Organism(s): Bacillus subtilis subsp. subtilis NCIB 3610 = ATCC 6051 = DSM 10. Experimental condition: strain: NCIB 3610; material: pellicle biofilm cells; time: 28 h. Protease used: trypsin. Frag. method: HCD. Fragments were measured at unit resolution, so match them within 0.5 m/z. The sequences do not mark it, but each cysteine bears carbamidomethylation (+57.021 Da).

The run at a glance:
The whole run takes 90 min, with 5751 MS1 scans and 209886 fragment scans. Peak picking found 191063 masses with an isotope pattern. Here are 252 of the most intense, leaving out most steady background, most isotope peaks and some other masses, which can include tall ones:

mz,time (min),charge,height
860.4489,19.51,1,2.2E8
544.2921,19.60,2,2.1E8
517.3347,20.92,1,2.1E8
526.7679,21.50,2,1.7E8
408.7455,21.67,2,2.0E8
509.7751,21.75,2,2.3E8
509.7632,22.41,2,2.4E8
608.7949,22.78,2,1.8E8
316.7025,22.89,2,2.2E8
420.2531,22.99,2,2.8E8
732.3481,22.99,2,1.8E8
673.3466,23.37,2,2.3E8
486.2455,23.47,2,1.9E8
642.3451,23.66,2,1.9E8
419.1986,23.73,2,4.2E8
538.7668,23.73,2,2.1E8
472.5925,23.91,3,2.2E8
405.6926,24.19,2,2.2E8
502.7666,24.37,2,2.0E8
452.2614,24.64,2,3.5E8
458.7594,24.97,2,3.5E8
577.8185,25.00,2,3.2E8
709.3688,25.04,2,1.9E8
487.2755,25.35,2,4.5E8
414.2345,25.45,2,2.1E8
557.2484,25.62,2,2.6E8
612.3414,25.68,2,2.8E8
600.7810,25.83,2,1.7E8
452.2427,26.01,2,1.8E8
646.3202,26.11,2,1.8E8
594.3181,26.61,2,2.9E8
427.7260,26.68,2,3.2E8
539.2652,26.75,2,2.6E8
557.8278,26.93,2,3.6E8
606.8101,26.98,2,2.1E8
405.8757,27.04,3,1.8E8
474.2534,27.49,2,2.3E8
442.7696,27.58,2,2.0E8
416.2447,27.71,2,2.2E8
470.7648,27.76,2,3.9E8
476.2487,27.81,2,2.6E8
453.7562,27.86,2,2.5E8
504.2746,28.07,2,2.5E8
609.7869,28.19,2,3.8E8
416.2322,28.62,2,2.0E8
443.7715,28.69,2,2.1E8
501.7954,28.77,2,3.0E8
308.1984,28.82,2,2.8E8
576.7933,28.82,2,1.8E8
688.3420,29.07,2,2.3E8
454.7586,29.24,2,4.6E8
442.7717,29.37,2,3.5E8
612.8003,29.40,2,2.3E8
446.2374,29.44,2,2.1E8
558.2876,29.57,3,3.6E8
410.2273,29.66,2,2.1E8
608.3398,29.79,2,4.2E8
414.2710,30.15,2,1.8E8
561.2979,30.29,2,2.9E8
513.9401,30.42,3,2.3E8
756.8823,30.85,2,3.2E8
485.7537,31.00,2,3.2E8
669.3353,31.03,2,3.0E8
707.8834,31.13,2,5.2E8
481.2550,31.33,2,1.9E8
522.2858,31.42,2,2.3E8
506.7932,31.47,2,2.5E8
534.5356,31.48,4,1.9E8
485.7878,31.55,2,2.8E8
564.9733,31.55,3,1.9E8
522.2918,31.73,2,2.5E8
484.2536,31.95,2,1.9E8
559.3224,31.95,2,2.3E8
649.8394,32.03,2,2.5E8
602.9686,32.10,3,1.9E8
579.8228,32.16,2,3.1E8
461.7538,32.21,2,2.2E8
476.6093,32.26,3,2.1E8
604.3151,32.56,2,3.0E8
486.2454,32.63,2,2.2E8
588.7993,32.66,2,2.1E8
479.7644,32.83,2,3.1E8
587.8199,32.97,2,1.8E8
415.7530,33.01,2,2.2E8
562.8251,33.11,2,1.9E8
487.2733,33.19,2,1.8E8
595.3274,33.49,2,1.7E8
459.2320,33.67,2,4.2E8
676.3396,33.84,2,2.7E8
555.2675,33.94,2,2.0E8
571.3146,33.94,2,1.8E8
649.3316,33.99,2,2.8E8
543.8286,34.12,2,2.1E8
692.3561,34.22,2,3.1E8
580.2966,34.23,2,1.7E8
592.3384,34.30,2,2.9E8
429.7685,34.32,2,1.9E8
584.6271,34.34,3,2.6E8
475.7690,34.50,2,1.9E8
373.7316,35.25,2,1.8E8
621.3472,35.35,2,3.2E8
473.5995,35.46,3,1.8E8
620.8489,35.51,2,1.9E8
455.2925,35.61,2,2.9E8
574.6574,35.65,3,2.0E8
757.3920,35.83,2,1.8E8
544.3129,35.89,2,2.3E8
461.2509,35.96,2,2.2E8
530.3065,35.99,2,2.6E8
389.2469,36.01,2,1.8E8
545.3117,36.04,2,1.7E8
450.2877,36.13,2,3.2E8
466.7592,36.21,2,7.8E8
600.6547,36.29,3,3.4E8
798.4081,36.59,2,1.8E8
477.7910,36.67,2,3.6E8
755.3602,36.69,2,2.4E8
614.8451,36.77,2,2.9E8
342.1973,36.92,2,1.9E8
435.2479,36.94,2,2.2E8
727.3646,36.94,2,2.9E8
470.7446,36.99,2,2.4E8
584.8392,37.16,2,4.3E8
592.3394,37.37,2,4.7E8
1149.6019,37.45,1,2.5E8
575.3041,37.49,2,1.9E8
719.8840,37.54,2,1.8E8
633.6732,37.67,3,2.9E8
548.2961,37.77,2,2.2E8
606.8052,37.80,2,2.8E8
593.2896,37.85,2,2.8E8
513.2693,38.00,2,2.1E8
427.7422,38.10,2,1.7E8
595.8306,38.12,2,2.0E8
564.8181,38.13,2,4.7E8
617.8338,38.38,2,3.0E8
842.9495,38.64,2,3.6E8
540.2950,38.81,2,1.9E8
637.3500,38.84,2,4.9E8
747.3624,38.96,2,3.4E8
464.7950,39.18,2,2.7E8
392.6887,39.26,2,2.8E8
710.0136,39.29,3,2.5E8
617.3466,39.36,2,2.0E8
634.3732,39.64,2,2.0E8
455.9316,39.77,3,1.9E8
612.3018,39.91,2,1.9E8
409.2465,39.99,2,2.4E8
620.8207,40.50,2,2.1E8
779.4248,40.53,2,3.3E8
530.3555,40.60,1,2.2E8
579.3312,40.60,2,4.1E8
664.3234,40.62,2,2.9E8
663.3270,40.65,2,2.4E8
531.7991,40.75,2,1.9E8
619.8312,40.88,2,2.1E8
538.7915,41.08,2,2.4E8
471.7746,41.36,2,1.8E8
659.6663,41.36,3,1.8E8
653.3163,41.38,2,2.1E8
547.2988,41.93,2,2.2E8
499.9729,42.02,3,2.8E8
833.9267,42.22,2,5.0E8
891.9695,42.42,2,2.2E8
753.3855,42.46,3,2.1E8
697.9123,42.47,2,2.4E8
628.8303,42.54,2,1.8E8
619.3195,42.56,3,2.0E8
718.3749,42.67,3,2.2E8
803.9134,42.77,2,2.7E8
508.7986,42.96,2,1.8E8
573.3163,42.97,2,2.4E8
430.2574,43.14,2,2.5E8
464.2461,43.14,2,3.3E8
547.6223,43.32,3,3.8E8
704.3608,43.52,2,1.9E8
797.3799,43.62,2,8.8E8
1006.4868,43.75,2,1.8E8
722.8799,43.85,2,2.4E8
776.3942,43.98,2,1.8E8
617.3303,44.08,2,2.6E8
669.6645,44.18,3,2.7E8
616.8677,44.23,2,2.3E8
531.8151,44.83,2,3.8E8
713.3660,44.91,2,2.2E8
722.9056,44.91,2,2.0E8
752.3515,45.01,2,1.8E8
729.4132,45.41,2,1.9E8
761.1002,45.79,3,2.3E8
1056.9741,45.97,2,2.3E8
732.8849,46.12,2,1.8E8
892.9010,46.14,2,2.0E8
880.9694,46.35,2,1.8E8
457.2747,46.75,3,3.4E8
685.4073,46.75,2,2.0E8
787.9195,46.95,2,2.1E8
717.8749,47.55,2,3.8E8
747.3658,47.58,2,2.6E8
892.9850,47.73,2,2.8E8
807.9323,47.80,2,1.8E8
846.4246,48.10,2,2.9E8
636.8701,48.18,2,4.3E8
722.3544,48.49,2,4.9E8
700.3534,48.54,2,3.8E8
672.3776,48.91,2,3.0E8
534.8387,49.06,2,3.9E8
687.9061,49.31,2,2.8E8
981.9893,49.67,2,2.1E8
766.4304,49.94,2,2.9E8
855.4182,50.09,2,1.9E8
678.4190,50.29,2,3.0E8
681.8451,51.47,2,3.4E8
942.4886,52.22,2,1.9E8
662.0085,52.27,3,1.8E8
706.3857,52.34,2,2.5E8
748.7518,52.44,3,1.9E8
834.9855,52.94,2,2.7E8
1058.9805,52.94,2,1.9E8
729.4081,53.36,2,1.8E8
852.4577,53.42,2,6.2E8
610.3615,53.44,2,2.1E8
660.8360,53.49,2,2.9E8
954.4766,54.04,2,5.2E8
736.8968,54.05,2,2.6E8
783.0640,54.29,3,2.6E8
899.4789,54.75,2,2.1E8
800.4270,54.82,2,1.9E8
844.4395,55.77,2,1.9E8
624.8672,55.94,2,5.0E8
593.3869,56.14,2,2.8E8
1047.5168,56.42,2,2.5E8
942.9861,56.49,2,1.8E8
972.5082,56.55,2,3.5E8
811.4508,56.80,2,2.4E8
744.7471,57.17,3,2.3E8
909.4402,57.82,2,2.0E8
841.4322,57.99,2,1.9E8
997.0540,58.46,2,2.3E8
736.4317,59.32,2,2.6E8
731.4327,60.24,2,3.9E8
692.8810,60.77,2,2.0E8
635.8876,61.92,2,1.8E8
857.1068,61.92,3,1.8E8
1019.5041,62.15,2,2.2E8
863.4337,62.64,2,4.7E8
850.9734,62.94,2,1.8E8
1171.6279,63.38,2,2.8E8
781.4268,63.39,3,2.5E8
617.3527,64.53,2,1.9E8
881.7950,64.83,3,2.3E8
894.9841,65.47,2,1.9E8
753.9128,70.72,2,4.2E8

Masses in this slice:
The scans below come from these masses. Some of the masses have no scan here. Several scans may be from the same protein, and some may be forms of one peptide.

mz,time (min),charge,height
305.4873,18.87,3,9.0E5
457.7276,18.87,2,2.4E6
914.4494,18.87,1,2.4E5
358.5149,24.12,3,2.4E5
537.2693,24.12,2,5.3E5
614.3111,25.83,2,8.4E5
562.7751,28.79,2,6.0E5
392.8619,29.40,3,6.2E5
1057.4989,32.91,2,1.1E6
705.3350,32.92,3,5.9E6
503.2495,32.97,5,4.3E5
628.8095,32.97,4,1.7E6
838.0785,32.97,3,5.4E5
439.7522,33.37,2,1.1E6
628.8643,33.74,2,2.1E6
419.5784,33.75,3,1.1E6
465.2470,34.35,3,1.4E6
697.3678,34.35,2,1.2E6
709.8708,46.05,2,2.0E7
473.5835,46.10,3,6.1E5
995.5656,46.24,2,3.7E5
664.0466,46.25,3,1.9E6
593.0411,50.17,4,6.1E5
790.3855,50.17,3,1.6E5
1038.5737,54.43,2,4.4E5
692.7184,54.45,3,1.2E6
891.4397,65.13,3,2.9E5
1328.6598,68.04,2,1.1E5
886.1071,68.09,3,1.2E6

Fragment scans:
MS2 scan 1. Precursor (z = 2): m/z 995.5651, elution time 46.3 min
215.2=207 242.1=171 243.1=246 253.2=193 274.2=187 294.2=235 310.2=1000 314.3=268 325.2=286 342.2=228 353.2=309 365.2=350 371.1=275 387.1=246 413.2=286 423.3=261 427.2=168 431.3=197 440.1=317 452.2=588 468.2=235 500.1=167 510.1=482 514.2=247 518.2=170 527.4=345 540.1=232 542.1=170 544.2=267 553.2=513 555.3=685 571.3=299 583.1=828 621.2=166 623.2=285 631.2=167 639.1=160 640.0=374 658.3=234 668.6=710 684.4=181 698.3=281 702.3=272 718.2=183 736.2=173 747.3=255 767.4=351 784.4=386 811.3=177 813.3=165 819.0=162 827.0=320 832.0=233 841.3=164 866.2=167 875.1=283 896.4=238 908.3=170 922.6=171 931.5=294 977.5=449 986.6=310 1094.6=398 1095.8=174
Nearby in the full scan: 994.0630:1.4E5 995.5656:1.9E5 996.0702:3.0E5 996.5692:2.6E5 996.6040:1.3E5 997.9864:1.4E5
Candidates, best first:
1. KLEALLVEGERIESIYK, almost certain
From: Uncharacterized protein YozO (yozO, O31847)
Peak labels: {"310.2": "y2+", "668.6": "b6+", "555.3": "b5+", "510.1": "y4+", "1094.6": "y9+", "784.4": "b14++", "767.4": "b7+", "527.4": "a5+", "986.6": "p-H2O++", "353.2": "b3-H2O+", "931.5": "y16++", "875.1": "y15++", "371.1": "b3+", "423.3": "y3+", "896.4": "b8+", "922.6": "b16++ or y16-H2O++", "242.1": "b2+", "908.3": "y7+", "639.1": "y5+"}

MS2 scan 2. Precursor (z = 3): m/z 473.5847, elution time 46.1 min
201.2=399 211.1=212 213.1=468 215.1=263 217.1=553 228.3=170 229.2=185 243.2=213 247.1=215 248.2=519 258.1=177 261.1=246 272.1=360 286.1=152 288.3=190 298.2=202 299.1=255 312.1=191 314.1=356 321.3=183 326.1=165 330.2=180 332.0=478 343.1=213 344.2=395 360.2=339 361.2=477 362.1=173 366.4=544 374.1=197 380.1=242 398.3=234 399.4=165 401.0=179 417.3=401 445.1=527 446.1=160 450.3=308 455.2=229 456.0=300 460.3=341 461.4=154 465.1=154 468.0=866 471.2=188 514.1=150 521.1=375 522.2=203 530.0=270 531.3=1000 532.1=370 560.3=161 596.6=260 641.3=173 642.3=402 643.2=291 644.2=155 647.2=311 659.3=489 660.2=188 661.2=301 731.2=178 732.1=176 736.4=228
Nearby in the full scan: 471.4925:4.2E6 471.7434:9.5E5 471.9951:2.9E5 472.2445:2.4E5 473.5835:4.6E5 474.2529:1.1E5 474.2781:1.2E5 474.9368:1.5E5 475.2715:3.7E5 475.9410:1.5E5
Candidates, best first:
1. DTDLSEVQAVLTK, almost certain
From: Uncharacterized protein YozO (yozO, O31847)
Peak labels: {"531.3": "y5+", "217.1": "b2+", "445.1": "b4+", "248.2": "y2+", "659.3": "y6+", "332.0": "b3+", "361.2": "y3+", "460.3": "y4+", "661.2": "b6+", "660.2": "y6+ isotope", "330.2": "y6++", "446.1": "b4+ isotope", "514.1": "b5-H2O+"}

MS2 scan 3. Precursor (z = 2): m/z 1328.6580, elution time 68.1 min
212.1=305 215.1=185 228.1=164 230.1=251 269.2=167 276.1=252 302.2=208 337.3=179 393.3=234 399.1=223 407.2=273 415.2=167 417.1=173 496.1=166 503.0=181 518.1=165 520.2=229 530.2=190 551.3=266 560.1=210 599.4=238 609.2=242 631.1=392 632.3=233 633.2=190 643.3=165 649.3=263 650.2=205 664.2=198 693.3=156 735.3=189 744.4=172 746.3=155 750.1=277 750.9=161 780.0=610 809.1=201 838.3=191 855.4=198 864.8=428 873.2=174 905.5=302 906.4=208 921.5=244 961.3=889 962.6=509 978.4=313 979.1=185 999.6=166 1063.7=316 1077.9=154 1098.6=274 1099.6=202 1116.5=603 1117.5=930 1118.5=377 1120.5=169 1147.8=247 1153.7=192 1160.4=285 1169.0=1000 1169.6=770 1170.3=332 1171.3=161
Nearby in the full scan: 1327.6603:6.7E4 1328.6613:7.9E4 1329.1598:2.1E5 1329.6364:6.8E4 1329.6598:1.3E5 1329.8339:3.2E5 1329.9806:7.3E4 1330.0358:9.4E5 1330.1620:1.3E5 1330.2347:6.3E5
Candidates, best first:
1. TIESFAIQEAGMFDPDTGLLLMTR, highly likely
From: Uncharacterized protein YozO (yozO, O31847)
Peak labels: {"1116.5": "y10+", "1098.6": "y10-H2O+", "407.2": "y3+", "649.3": "b6+", "276.1": "y2+", "520.2": "y4+", "1099.6": "y10-H2O+ isotope", "215.1": "b2+", "744.4": "b7-H2O+", "746.3": "y6+"}

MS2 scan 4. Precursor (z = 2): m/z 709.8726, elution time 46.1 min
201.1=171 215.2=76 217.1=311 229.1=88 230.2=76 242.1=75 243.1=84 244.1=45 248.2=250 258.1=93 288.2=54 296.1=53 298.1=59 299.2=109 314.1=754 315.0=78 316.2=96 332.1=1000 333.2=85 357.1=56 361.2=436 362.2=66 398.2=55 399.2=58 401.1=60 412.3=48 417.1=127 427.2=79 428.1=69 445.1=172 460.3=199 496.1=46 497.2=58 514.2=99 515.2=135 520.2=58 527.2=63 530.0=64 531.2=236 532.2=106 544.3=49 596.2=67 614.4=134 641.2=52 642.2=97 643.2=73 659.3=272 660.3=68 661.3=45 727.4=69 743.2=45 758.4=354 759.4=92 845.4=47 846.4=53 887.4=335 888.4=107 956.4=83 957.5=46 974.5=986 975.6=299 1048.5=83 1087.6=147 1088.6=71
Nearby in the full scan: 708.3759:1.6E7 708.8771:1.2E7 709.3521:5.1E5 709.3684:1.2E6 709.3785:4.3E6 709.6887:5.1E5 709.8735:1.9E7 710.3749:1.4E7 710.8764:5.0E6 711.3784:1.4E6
Same neutral mass as scan 2, in a different charge state and at about the same time. Shared peaks include scan 2's b3+, b4+, b6+, y2+, y3+, y4+, y5+ and y6+.
Candidates, best first:
1. DTDLSEVQAVLTK, almost certain
From: Uncharacterized protein YozO (yozO, O31847)
Peak labels: {"332.1": "b3+", "974.5": "y9+", "314.1": "b3-H2O+", "361.2": "y3+", "758.4": "y7+", "887.4": "y8+", "217.1": "b2+", "975.6": "y9+ isotope", "659.3": "y6+", "248.2": "y2+", "531.2": "y5+", "460.3": "y4+", "445.1": "b4+", "1087.6": "y10+", "515.2": "b5-NH3+", "417.1": "a4+", "532.2": "b5+", "514.2": "b5-H2O+", "759.4": "y7+ isotope", "956.4": "y9-H2O+", "427.2": "b4-H2O+", "1088.6": "y10+ isotope", "660.3": "y6+ isotope", "362.2": "y3+ isotope", "544.3": "y10++", "661.3": "b6+"}

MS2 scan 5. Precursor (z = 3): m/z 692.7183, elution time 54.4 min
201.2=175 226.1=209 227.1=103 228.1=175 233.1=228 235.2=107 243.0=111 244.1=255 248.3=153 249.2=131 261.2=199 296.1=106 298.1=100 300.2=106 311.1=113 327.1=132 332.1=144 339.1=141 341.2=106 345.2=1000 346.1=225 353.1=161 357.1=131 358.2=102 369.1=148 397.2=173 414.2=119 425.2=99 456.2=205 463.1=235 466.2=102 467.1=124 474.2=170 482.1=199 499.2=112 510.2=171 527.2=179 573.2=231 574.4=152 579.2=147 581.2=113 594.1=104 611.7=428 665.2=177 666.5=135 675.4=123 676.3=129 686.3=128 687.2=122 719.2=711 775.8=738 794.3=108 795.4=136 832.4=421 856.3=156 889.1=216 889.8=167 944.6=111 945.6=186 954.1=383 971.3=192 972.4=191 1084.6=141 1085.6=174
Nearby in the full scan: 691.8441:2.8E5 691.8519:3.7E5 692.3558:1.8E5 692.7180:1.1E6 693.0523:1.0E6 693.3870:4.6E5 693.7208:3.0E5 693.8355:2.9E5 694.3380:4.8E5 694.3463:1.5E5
Candidates, best first:
1. GLENLLSQHIDGLIVEPTK, almost certain
From: Arabinose metabolism transcriptional repressor (araR, P96711)
Peak labels: {"345.2": "y3+", "775.8": "y14++", "719.2": "y13++", "611.7": "y11++", "832.4": "y15++", "573.2": "y5+", "889.1": "y16++", "456.2": "y4-H2O+", "971.3": "y9+", "527.2": "b5+", "510.2": "b5-NH3+", "474.2": "y4+", "856.3": "y8+", "248.3": "y2+", "1084.6": "y10+", "327.1": "y3-H2O+", "686.3": "y6+", "675.4": "y12++", "414.2": "b4+", "300.2": "b3+"}

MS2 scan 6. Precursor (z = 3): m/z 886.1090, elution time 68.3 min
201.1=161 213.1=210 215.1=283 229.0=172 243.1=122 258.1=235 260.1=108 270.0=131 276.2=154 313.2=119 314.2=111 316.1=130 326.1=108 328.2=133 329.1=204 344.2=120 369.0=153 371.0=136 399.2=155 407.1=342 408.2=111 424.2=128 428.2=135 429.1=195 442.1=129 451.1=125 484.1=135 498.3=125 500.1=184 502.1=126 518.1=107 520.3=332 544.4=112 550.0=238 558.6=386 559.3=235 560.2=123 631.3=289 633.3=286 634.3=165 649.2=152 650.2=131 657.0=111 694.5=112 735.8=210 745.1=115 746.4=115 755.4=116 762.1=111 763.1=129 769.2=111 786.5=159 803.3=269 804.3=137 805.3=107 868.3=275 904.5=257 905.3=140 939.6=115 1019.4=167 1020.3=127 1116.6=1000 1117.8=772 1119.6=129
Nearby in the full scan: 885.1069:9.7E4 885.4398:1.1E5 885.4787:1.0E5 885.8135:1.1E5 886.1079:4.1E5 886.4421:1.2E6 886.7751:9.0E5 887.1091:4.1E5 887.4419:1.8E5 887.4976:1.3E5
Same neutral mass as scan 3, at another charge and at about the same time. Recurring here: scan 3's b2+, b6+, y2+, y3+, y4+, y6+ and y10+.
Candidates, best first:
1. TIESFAIQEAGMFDPDTGLLLMTR, almost certain
From: Uncharacterized protein YozO (yozO, O31847)
Peak labels: {"1116.6": "y10+", "558.6": "y10++", "407.1": "y3+", "520.3": "y4+", "633.3": "y5+", "215.1": "b2+", "803.3": "y7+", "904.5": "y8+", "258.1": "y2-H2O+", "1019.4": "b9+ or y9+", "276.2": "y2+", "649.2": "b6+", "905.3": "y8+ isotope", "804.3": "y7+ isotope", "316.1": "a3+", "344.2": "b3+", "755.4": "y13++", "746.4": "y6+", "408.2": "y3+ isotope", "326.1": "b3-H2O+"}

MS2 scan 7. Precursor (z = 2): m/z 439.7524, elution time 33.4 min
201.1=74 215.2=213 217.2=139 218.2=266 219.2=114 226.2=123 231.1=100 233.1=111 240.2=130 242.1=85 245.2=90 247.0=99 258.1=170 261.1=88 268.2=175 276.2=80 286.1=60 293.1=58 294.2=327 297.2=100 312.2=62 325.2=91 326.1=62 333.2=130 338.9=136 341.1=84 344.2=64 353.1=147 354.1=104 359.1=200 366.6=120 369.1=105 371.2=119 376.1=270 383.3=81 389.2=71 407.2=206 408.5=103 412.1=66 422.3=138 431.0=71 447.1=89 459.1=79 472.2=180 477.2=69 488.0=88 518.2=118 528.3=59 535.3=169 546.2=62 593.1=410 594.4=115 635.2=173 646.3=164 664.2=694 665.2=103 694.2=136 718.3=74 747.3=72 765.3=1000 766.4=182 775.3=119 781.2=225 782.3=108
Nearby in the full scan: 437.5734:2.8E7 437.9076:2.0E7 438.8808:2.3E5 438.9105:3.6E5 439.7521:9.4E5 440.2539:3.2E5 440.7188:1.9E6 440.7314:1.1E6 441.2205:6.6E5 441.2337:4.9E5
Candidates, best first:
1. LTEQLFK, highly likely
From: Uncharacterized protein YaaL (yaaL, P37533)
Peak labels: {"765.3": "y6+", "664.2": "y5+", "294.2": "y2+", "215.2": "b2+", "407.2": "y3+", "766.4": "y6+ isotope", "472.2": "b4+", "535.3": "y4+", "665.2": "y5+ isotope", "383.3": "y6++", "276.2": "y2-H2O+", "747.3": "y6-H2O+", "389.2": "y3-H2O+", "344.2": "b3+"}

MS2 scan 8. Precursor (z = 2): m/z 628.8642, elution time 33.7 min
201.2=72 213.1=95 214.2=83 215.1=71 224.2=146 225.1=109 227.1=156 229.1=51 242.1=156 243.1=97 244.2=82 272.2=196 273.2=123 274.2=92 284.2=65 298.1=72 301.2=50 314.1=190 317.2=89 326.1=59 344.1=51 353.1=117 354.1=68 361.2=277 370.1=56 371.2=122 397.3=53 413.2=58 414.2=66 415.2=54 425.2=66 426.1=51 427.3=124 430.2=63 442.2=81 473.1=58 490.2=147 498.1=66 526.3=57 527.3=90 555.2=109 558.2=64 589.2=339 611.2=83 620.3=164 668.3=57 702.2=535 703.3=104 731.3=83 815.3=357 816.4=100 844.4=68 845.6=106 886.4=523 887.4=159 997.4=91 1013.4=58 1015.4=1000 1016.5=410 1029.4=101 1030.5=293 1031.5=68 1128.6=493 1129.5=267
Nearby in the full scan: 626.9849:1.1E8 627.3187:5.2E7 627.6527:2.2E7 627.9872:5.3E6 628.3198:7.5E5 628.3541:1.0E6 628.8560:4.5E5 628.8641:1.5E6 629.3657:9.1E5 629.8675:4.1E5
Against scan 1, this peptide measures about 733.40 Da lighter. Recurring here: that scan's b2+, b3+, b5+ and b6+. Moved by the same mass: scan 1's y9+ to 361.2 (y3+ here).
Candidates, best first:
1. KLEALLVEGER, almost certain
From: Uncharacterized protein YozO (yozO, O31847)
Peak labels: {"1015.4": "y9+", "702.2": "y6+", "886.4": "y8+", "1128.6": "y10+", "1016.5": "y9+ isotope", "815.3": "y7+", "589.2": "y5+", "361.2": "y3+", "1129.5": "y10+ isotope", "887.4": "y8+ isotope", "242.1": "b2+", "490.2": "y4+", "224.2": "b2-H2O+", "371.2": "b3+", "353.1": "b3-H2O+", "555.2": "b5+", "703.3": "y6+ isotope", "816.4": "y7+ isotope", "997.4": "y9-H2O+", "442.2": "b4+", "414.2": "a4+", "425.2": "b4-NH3+", "473.1": "y4-NH3+", "668.3": "b6+", "344.1": "y3-NH3+"}

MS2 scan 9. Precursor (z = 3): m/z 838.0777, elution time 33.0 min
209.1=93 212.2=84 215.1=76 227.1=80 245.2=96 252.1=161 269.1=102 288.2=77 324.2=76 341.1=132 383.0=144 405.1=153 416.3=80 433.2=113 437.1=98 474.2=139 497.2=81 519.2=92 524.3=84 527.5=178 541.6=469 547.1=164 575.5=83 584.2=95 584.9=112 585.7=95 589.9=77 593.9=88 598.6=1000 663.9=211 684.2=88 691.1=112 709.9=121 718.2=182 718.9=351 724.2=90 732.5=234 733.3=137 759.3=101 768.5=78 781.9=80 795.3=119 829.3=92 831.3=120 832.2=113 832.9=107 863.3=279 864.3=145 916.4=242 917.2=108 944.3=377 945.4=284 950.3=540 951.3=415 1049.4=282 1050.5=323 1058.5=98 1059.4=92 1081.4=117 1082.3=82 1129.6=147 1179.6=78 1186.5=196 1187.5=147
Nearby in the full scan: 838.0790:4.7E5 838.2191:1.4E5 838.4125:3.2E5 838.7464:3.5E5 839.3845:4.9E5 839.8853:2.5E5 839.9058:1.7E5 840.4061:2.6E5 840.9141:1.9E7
Candidates, best first:
1. IERGEVFLHNMHVSPYEQGNR, almost certain
From: SsrA-binding protein (smpB, O32230)
Peak labels: {"598.6": "b10++", "950.3": "y8+", "541.6": "b9++", "951.3": "y8+ isotope", "944.3": "b8+", "945.4": "b8+ isotope", "1049.4": "y9+", "863.3": "y7+", "732.5": "b12++", "663.9": "b11++", "1186.5": "y10+", "1187.5": "y10+ isotope", "864.3": "y7+ isotope", "474.2": "y4+", "831.3": "b7+", "1081.4": "b9+", "684.2": "b6+", "593.9": "y10++", "1082.3": "b9+ isotope", "781.9": "b13++", "416.3": "b7++", "215.1": "a2+"}

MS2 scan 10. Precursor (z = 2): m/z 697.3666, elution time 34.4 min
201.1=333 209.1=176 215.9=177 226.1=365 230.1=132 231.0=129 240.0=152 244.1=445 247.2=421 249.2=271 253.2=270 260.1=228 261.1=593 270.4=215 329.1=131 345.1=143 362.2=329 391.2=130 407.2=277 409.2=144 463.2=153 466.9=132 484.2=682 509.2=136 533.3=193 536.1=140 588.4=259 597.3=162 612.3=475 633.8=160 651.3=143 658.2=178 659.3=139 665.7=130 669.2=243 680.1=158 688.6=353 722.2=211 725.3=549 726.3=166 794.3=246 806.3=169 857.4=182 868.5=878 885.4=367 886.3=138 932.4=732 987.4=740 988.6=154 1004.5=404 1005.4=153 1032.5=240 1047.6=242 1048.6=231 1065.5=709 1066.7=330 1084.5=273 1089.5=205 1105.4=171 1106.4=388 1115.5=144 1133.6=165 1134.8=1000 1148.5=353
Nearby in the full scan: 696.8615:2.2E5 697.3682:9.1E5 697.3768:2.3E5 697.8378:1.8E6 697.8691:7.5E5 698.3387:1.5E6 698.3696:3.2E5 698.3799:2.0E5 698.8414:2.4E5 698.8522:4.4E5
Candidates, best first:
1. LRVDQICFTNK, almost certain
From: Uncharacterized protein YozO (yozO, O31847)
Peak labels: {"484.2": "b4+", "261.1": "y2+", "725.3": "b6+", "612.3": "b5+", "885.4": "b7+", "688.6": "p-H2O++", "362.2": "y3+", "253.2": "b2-NH3+", "669.2": "y5+", "1032.5": "b8+", "726.3": "b6+ isotope", "1133.6": "b9+", "1115.5": "b9-H2O+", "345.1": "y3-NH3+", "886.3": "b7+ isotope", "509.2": "y4+"}

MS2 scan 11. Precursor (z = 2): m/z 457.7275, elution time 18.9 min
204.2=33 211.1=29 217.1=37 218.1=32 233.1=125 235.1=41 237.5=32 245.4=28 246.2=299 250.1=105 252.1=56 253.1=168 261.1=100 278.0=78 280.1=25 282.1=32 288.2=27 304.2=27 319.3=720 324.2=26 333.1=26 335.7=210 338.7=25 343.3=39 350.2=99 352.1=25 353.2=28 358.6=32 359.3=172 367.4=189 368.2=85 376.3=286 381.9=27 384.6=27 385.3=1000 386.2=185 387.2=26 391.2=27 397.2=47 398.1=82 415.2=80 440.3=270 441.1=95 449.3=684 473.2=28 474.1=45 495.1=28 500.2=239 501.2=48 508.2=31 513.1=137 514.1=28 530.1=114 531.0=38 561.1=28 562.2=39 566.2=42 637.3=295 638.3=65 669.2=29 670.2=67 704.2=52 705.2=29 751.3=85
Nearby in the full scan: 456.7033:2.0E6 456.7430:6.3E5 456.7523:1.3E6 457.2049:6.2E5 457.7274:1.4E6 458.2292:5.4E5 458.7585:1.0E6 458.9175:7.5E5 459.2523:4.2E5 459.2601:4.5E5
Candidates, best first:
1. YNHDPLR, almost certain
From: SsrA-binding protein (smpB, O32230)
Peak labels: {"385.3": "y3+", "319.3": "y5++", "637.3": "y5+", "376.3": "y6++", "500.2": "y4+", "386.2": "y3+ isotope", "513.1": "b4-NH3+", "530.1": "b4+", "250.1": "a2+", "261.1": "b2-NH3+", "751.3": "y6+", "398.1": "b3-NH3+", "415.2": "b3+", "278.0": "b2+", "638.3": "y5+ isotope", "501.2": "y4+ isotope", "397.2": "b3-H2O+", "531.0": "b4+ isotope", "514.1": "b4-NH3+ isotope", "288.2": "y2+"}

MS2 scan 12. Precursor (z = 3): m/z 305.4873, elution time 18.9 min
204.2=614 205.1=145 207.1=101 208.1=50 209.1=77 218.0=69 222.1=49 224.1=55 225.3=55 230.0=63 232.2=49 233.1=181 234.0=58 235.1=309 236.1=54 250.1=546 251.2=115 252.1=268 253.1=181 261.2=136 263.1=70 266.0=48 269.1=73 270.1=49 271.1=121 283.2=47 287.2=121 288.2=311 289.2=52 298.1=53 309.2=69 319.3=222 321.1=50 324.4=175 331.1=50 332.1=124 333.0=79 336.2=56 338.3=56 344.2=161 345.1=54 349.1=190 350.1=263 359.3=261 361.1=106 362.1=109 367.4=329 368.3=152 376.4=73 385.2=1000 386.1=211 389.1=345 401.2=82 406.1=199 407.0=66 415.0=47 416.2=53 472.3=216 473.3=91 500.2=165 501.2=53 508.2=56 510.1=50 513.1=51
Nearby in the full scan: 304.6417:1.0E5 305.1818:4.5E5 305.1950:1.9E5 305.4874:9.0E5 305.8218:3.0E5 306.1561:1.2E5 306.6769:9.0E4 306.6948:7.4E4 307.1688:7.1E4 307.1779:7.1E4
The same neutral mass as scan 11, in a different charge state and at about the same time. Recurring here: that scan's b3+, y2+, y3+, y4+ and y5++.
Candidates, best first:
1. YNHDPLR, highly likely
From: SsrA-binding protein (smpB, O32230)
Peak labels: {"385.2": "y3+", "250.1": "a2+", "288.2": "y2+", "319.3": "y5++", "386.1": "y3+ isotope", "500.2": "y4+", "501.2": "y4+ isotope", "415.0": "b3+"}

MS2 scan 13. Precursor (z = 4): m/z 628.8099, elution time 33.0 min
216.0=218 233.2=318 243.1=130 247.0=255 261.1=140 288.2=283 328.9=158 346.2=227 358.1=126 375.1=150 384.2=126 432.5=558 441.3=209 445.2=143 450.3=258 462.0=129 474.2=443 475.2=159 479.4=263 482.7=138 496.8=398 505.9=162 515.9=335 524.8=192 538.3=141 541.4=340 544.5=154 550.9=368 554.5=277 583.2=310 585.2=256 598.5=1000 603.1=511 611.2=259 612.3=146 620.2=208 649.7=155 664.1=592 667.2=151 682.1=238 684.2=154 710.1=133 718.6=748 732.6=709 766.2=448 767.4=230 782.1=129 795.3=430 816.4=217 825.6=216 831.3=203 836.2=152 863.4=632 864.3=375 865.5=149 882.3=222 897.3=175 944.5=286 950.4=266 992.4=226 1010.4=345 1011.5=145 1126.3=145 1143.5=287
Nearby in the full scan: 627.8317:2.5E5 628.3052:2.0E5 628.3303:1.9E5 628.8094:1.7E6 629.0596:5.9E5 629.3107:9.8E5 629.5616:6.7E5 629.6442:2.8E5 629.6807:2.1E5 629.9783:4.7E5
Same neutral mass as scan 9, in a different charge state and at about the same time. The peaks in common include scan 9's b9++, b10++, b11++, b12++, b13++, y4+, y7+ and y8+.
Candidates, best first:
1. IERGEVFLHNMHVSPYEQGNR, almost certain
From: SsrA-binding protein (smpB, O32230)
Peak labels: {"598.5": "b10++", "732.6": "b12++", "863.4": "y7+", "664.1": "b11++", "603.1": "y5+", "766.2": "y6+", "474.2": "y4+", "864.3": "y7+ isotope", "550.9": "b14+++", "541.4": "b9++", "583.2": "b15+++", "944.5": "b8+", "950.4": "y8+", "767.4": "y6+ isotope", "346.2": "y3+", "816.4": "b14-H2O++", "825.6": "b14++", "831.3": "b7+", "475.2": "y4+ isotope", "684.2": "b6+", "243.1": "b2+", "782.1": "b13++"}

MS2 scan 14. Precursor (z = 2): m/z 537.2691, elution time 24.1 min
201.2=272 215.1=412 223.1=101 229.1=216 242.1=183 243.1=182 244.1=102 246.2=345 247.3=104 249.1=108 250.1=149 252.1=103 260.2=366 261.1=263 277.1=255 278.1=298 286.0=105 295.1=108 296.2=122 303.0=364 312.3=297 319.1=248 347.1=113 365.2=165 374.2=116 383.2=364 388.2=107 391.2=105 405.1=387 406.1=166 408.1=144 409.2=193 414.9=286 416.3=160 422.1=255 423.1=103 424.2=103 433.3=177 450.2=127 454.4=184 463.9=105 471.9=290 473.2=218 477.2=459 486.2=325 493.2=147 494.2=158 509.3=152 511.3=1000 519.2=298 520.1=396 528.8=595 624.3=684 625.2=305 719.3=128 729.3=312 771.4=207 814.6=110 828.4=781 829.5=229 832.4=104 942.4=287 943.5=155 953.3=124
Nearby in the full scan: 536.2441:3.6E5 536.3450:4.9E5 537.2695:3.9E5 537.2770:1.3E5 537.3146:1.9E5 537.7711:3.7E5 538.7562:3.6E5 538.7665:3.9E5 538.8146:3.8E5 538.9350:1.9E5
Candidates, best first:
1. MNGFIQAHR, almost certain
From: Arabinose metabolism transcriptional repressor (araR, P96711)
Peak labels: {"511.3": "y4+", "828.4": "y7+", "624.3": "y5+", "303.0": "b3+", "383.2": "y3+", "246.2": "b2+", "625.2": "y5+ isotope", "312.3": "y2+", "471.9": "y8++", "942.4": "y8+", "414.9": "y7++", "829.5": "y7+ isotope", "229.1": "b2-NH3+", "771.4": "y6+", "365.2": "y3-H2O+", "494.2": "y4-NH3+", "943.5": "y8+ isotope", "450.2": "b4+", "295.1": "y2-NH3+", "286.0": "b3-NH3+"}

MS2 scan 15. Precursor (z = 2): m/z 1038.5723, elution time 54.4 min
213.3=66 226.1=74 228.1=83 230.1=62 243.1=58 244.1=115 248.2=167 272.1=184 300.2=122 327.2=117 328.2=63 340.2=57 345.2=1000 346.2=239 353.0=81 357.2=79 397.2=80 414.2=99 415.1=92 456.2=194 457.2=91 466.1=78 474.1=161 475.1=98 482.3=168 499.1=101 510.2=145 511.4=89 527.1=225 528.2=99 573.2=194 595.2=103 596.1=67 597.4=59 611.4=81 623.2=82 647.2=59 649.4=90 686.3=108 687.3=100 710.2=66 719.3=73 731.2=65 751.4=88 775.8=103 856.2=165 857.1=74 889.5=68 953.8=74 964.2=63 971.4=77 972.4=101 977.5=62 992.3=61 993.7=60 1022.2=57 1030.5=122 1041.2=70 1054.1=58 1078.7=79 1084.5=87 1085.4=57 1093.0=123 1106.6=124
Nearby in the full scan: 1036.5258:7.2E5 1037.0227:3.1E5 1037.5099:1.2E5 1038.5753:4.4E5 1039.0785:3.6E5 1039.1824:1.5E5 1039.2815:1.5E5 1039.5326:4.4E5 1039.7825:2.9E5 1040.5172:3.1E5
Same neutral mass as scan 5, in a different charge state and at about the same time. Shared peaks include that scan's y3+, y4+, y5+, y6+, y8+, y9+, y10+ and y11++.
Candidates, best first:
1. GLENLLSQHIDGLIVEPTK, almost certain
From: Arabinose metabolism transcriptional repressor (araR, P96711)
Peak labels: {"345.2": "y3+", "527.1": "b5+", "456.2": "y4-H2O+", "573.2": "y5+", "272.1": "a3+", "248.2": "y2+", "856.2": "y8+", "474.1": "y4+", "510.2": "b5-NH3+", "300.2": "b3+", "327.2": "y3-H2O+", "686.3": "y6+", "499.1": "a5+", "528.2": "b5+ isotope", "414.2": "b4+", "1084.5": "y10+", "623.2": "b6-NH3+", "611.4": "y11++", "397.2": "b4-NH3+", "971.4": "y9+", "857.1": "y8+ isotope", "230.1": "y2-H2O+", "992.3": "b9+", "1085.4": "y10+ isotope"}

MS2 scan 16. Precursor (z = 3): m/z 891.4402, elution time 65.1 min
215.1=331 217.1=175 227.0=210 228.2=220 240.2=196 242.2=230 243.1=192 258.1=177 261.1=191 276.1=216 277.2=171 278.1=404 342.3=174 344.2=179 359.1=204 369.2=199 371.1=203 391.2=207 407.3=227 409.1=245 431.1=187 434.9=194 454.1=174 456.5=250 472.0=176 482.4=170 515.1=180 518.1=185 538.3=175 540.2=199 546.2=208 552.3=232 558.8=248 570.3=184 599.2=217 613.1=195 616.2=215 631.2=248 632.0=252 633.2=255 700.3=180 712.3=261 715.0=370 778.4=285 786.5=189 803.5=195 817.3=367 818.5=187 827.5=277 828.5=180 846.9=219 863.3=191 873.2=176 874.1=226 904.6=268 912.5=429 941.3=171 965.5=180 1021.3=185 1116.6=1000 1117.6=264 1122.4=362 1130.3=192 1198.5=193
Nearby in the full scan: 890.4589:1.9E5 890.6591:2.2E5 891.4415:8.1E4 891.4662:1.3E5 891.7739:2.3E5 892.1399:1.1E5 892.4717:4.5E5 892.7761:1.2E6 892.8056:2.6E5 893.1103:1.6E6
Relative to scan 6, the neutral mass is about 15.99 Da heavier. Recurring here: scan 6's b2+, b3+, y2+, y3+, y5+, y7+, y8+ and y10+.
Candidates, best first:
1. TIESFAIQEAGM[Oxidation]FDPDTGLLLMTR, almost certain
From: Uncharacterized protein YozO (yozO, O31847)
Peak labels: {"1116.6": "y10+", "215.1": "b2+", "827.5": "y15++ or b15++", "904.6": "y8+", "1117.6": "y10+ isotope", "633.2": "y5+", "407.3": "y3+", "276.1": "y2+", "803.5": "y7+", "786.5": "y7-NH3+", "431.1": "b4+", "344.2": "b3+", "258.1": "y2-H2O+"}

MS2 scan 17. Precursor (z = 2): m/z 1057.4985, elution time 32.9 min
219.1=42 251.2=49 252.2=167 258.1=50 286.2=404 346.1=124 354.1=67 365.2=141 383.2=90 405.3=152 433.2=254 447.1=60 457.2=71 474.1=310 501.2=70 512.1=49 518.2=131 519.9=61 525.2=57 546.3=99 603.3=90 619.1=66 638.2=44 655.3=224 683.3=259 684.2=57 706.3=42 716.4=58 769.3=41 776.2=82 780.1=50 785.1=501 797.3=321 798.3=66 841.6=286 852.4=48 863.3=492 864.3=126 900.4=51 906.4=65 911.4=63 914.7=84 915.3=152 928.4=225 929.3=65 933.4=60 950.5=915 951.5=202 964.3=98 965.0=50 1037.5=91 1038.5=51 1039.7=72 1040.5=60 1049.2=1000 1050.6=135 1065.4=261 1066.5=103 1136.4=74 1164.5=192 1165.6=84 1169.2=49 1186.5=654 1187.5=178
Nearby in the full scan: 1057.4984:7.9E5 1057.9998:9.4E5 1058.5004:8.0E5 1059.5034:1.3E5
Compared with scan 13, this peptide measures about 398.23 Da lighter. The peaks in common include that scan's y3+, y4+, y5+, y7+ and y8+. Shifted by that mass: scan 13's b6+ to 286.2 (b3+ here), b7+ to 433.2 (b4+ here), b8+ to 546.3 (b5+ here).
Candidates, best first:
1. GEVFLHNMHVSPYEQGNR, almost certain
From: SsrA-binding protein (smpB, O32230)
Peak labels: {"950.5": "y8+", "1186.5": "y10+", "785.1": "y13++", "863.3": "y7+", "286.2": "b3+", "797.3": "b7+", "474.1": "y4+", "841.6": "y14++", "1065.4": "b9+", "683.3": "b6+", "433.2": "b4+", "928.4": "b8+", "655.3": "a6+", "951.5": "y8+ isotope", "1164.5": "b10+", "1187.5": "y10+ isotope", "915.3": "y15++", "518.2": "a5+", "864.3": "y7+ isotope", "346.1": "y3+", "1066.5": "b9+ isotope", "546.3": "b5+", "1037.5": "a9+", "603.3": "y5+", "1165.6": "b10+ isotope", "457.2": "y4-NH3+", "798.3": "b7+ isotope", "929.3": "b8+ isotope", "911.4": "b8-NH3+", "933.4": "y8-NH3+", "716.4": "y12++", "684.2": "b6+ isotope", "525.2": "y9++", "900.4": "a8+", "258.1": "a3+", "769.3": "a7+"}

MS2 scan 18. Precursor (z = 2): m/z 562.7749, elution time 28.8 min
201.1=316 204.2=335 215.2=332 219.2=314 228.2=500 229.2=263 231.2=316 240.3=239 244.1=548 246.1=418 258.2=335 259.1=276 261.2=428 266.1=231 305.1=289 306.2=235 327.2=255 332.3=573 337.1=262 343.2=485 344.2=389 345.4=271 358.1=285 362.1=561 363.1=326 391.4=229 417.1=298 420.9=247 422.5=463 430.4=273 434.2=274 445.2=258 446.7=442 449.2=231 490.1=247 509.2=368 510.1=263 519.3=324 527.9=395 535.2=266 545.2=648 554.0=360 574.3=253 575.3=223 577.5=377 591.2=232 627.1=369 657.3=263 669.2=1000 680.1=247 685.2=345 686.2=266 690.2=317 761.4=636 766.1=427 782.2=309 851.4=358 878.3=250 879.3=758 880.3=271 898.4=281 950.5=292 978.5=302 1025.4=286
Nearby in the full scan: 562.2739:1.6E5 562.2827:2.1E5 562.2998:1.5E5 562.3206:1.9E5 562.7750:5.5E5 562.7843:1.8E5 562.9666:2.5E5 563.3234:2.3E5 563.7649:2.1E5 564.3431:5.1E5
Relative to scan 10, the neutral mass is about 269.18 Da lighter. The peaks in common include that scan's y2+, y3+, y4+ and y5+. Shifted by that mass: scan 10's b4+ to 215.2 (b2+ here), b5+ to 343.2 (b3+ here).
Candidates, best first:
1. VDQICFTNK, almost certain
From: Uncharacterized protein YozO (yozO, O31847)
Peak labels: {"669.2": "y5+", "362.1": "y3+", "343.2": "b3+", "261.2": "y2+", "509.2": "y4+", "554.0": "p-H2O++", "215.2": "b2+", "782.2": "y6+", "978.5": "b8+", "950.5": "a8+", "1025.4": "y8+"}

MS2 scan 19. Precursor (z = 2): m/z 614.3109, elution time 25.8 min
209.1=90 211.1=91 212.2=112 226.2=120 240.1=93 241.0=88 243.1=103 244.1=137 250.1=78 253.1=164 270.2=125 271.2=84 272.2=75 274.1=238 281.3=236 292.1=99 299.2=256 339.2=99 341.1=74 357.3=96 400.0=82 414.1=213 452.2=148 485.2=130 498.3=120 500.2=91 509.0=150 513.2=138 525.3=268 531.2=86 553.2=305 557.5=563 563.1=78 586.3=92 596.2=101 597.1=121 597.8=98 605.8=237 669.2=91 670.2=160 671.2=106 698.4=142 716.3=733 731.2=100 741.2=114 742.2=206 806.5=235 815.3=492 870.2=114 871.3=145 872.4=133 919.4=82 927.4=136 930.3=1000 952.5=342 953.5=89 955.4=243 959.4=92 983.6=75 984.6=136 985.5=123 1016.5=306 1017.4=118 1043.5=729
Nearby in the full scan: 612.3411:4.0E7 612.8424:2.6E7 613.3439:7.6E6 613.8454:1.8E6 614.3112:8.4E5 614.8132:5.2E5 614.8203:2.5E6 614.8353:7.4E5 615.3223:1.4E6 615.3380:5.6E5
Candidates, best first: not identified

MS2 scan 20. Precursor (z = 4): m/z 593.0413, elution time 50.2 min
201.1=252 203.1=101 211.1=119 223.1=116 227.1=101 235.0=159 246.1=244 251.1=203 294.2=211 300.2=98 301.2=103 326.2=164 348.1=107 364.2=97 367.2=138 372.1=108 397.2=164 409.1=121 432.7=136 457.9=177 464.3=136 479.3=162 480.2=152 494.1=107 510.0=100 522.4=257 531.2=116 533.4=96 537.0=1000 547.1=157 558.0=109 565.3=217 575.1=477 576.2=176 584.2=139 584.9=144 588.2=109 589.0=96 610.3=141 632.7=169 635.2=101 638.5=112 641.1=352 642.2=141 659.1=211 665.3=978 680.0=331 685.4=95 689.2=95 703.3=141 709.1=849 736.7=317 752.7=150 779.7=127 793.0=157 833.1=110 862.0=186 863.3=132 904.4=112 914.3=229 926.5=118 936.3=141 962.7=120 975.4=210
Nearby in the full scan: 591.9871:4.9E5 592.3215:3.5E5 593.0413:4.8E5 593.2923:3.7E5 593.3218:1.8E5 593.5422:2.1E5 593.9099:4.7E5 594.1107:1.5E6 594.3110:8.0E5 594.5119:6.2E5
Candidates, best first:
1. GGMMAAEHLLSLGHTHMMGIFK, almost certain
From: Arabinose metabolism transcriptional repressor (araR, P96711)
Peak labels: {"665.3": "y18+++", "709.1": "y19+++", "575.1": "y15+++", "680.0": "y12++", "736.7": "y13++", "246.1": "b3+", "294.2": "y2+", "793.0": "y14++", "703.3": "b14++", "464.3": "y4+", "863.3": "y7+"}

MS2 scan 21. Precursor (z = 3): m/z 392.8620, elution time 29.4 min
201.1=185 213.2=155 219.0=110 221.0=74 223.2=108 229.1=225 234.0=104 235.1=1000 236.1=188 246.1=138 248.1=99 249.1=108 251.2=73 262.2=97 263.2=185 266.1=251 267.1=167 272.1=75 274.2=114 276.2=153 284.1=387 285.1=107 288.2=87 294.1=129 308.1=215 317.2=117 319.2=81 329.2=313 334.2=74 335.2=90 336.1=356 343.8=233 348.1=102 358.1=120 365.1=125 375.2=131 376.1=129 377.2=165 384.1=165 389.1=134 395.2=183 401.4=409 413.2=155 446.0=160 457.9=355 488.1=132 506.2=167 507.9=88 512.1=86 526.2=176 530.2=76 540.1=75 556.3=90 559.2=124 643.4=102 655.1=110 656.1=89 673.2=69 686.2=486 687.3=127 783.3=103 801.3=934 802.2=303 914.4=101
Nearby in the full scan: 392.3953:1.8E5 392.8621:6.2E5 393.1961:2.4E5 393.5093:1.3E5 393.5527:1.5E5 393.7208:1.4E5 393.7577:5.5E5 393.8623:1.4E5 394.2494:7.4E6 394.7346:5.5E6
Candidates, best first:
1. YVIDCLEHK, almost certain
From: Arabinose metabolism transcriptional repressor (araR, P96711)
Peak labels: {"235.1": "a2+", "801.3": "y6+", "686.2": "y5+", "401.4": "y6++", "284.1": "y2+", "457.9": "y7++", "802.2": "y6+ isotope", "266.1": "y2-H2O+", "343.8": "y5++", "395.2": "y3-H2O+", "526.2": "y4+", "413.2": "y3+", "246.1": "b4++", "687.3": "y5+ isotope", "358.1": "b3-H2O+", "317.2": "b5-H2O++", "914.4": "y7+"}

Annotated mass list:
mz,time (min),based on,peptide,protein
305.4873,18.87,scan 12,YNHDPLR,smpB
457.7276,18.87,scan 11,YNHDPLR,smpB
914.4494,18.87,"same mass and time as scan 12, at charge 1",YNHDPLR,smpB
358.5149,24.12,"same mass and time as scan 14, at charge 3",MNGFIQAHR,araR
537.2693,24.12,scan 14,MNGFIQAHR,araR
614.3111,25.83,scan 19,unassigned,-
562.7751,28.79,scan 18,VDQICFTNK,yozO
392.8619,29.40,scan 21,YVIDCLEHK,araR
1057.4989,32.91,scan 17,GEVFLHNMHVSPYEQGNR,smpB
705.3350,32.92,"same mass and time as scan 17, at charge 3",GEVFLHNMHVSPYEQGNR,smpB
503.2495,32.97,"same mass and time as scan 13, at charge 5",IERGEVFLHNMHVSPYEQGNR,smpB
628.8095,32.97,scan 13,IERGEVFLHNMHVSPYEQGNR,smpB
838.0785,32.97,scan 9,IERGEVFLHNMHVSPYEQGNR,smpB
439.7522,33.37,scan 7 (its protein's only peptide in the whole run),LTEQLFK,yaaL (rests on one peptide)
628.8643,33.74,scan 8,KLEALLVEGER,yozO
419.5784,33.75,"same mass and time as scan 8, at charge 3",KLEALLVEGER,yozO
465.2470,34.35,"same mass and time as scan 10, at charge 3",LRVDQICFTNK,yozO
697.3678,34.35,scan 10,LRVDQICFTNK,yozO
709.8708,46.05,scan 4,DTDLSEVQAVLTK,yozO
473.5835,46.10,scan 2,DTDLSEVQAVLTK,yozO
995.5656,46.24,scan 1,KLEALLVEGERIESIYK,yozO
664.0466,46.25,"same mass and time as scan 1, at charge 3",KLEALLVEGERIESIYK,yozO
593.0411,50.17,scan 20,GGMMAAEHLLSLGHTHMMGIFK,araR
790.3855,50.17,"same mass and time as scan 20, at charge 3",GGMMAAEHLLSLGHTHMMGIFK,araR
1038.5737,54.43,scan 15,GLENLLSQHIDGLIVEPTK,araR
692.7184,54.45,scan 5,GLENLLSQHIDGLIVEPTK,araR
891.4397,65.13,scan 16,TIESFAIQEAGM[Oxidation]FDPDTGLLLMTR,yozO
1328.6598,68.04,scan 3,TIESFAIQEAGMFDPDTGLLLMTR,yozO
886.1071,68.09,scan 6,TIESFAIQEAGMFDPDTGLLLMTR,yozO

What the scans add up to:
- Scans 1, 2, 3, 4, 6, 8, 10, 16 and 18: 6 peptides of Uncharacterized protein YozO (yozO, O31847). These scans cover residues 14-41, 64-87 and 98-110 of its 114 residues.
- Scans 5, 14, 15, 20 and 21: 4 peptides of Arabinose metabolism transcriptional repressor (araR, P96711). These scans cover residues 127-145, 188-209, 219-227 and 330-338 of its 362 residues.
- Scans 9, 11, 12, 13 and 17: 3 peptides of SsrA-binding protein (smpB, O32230). These scans cover residues 53-80 of its 156 residues.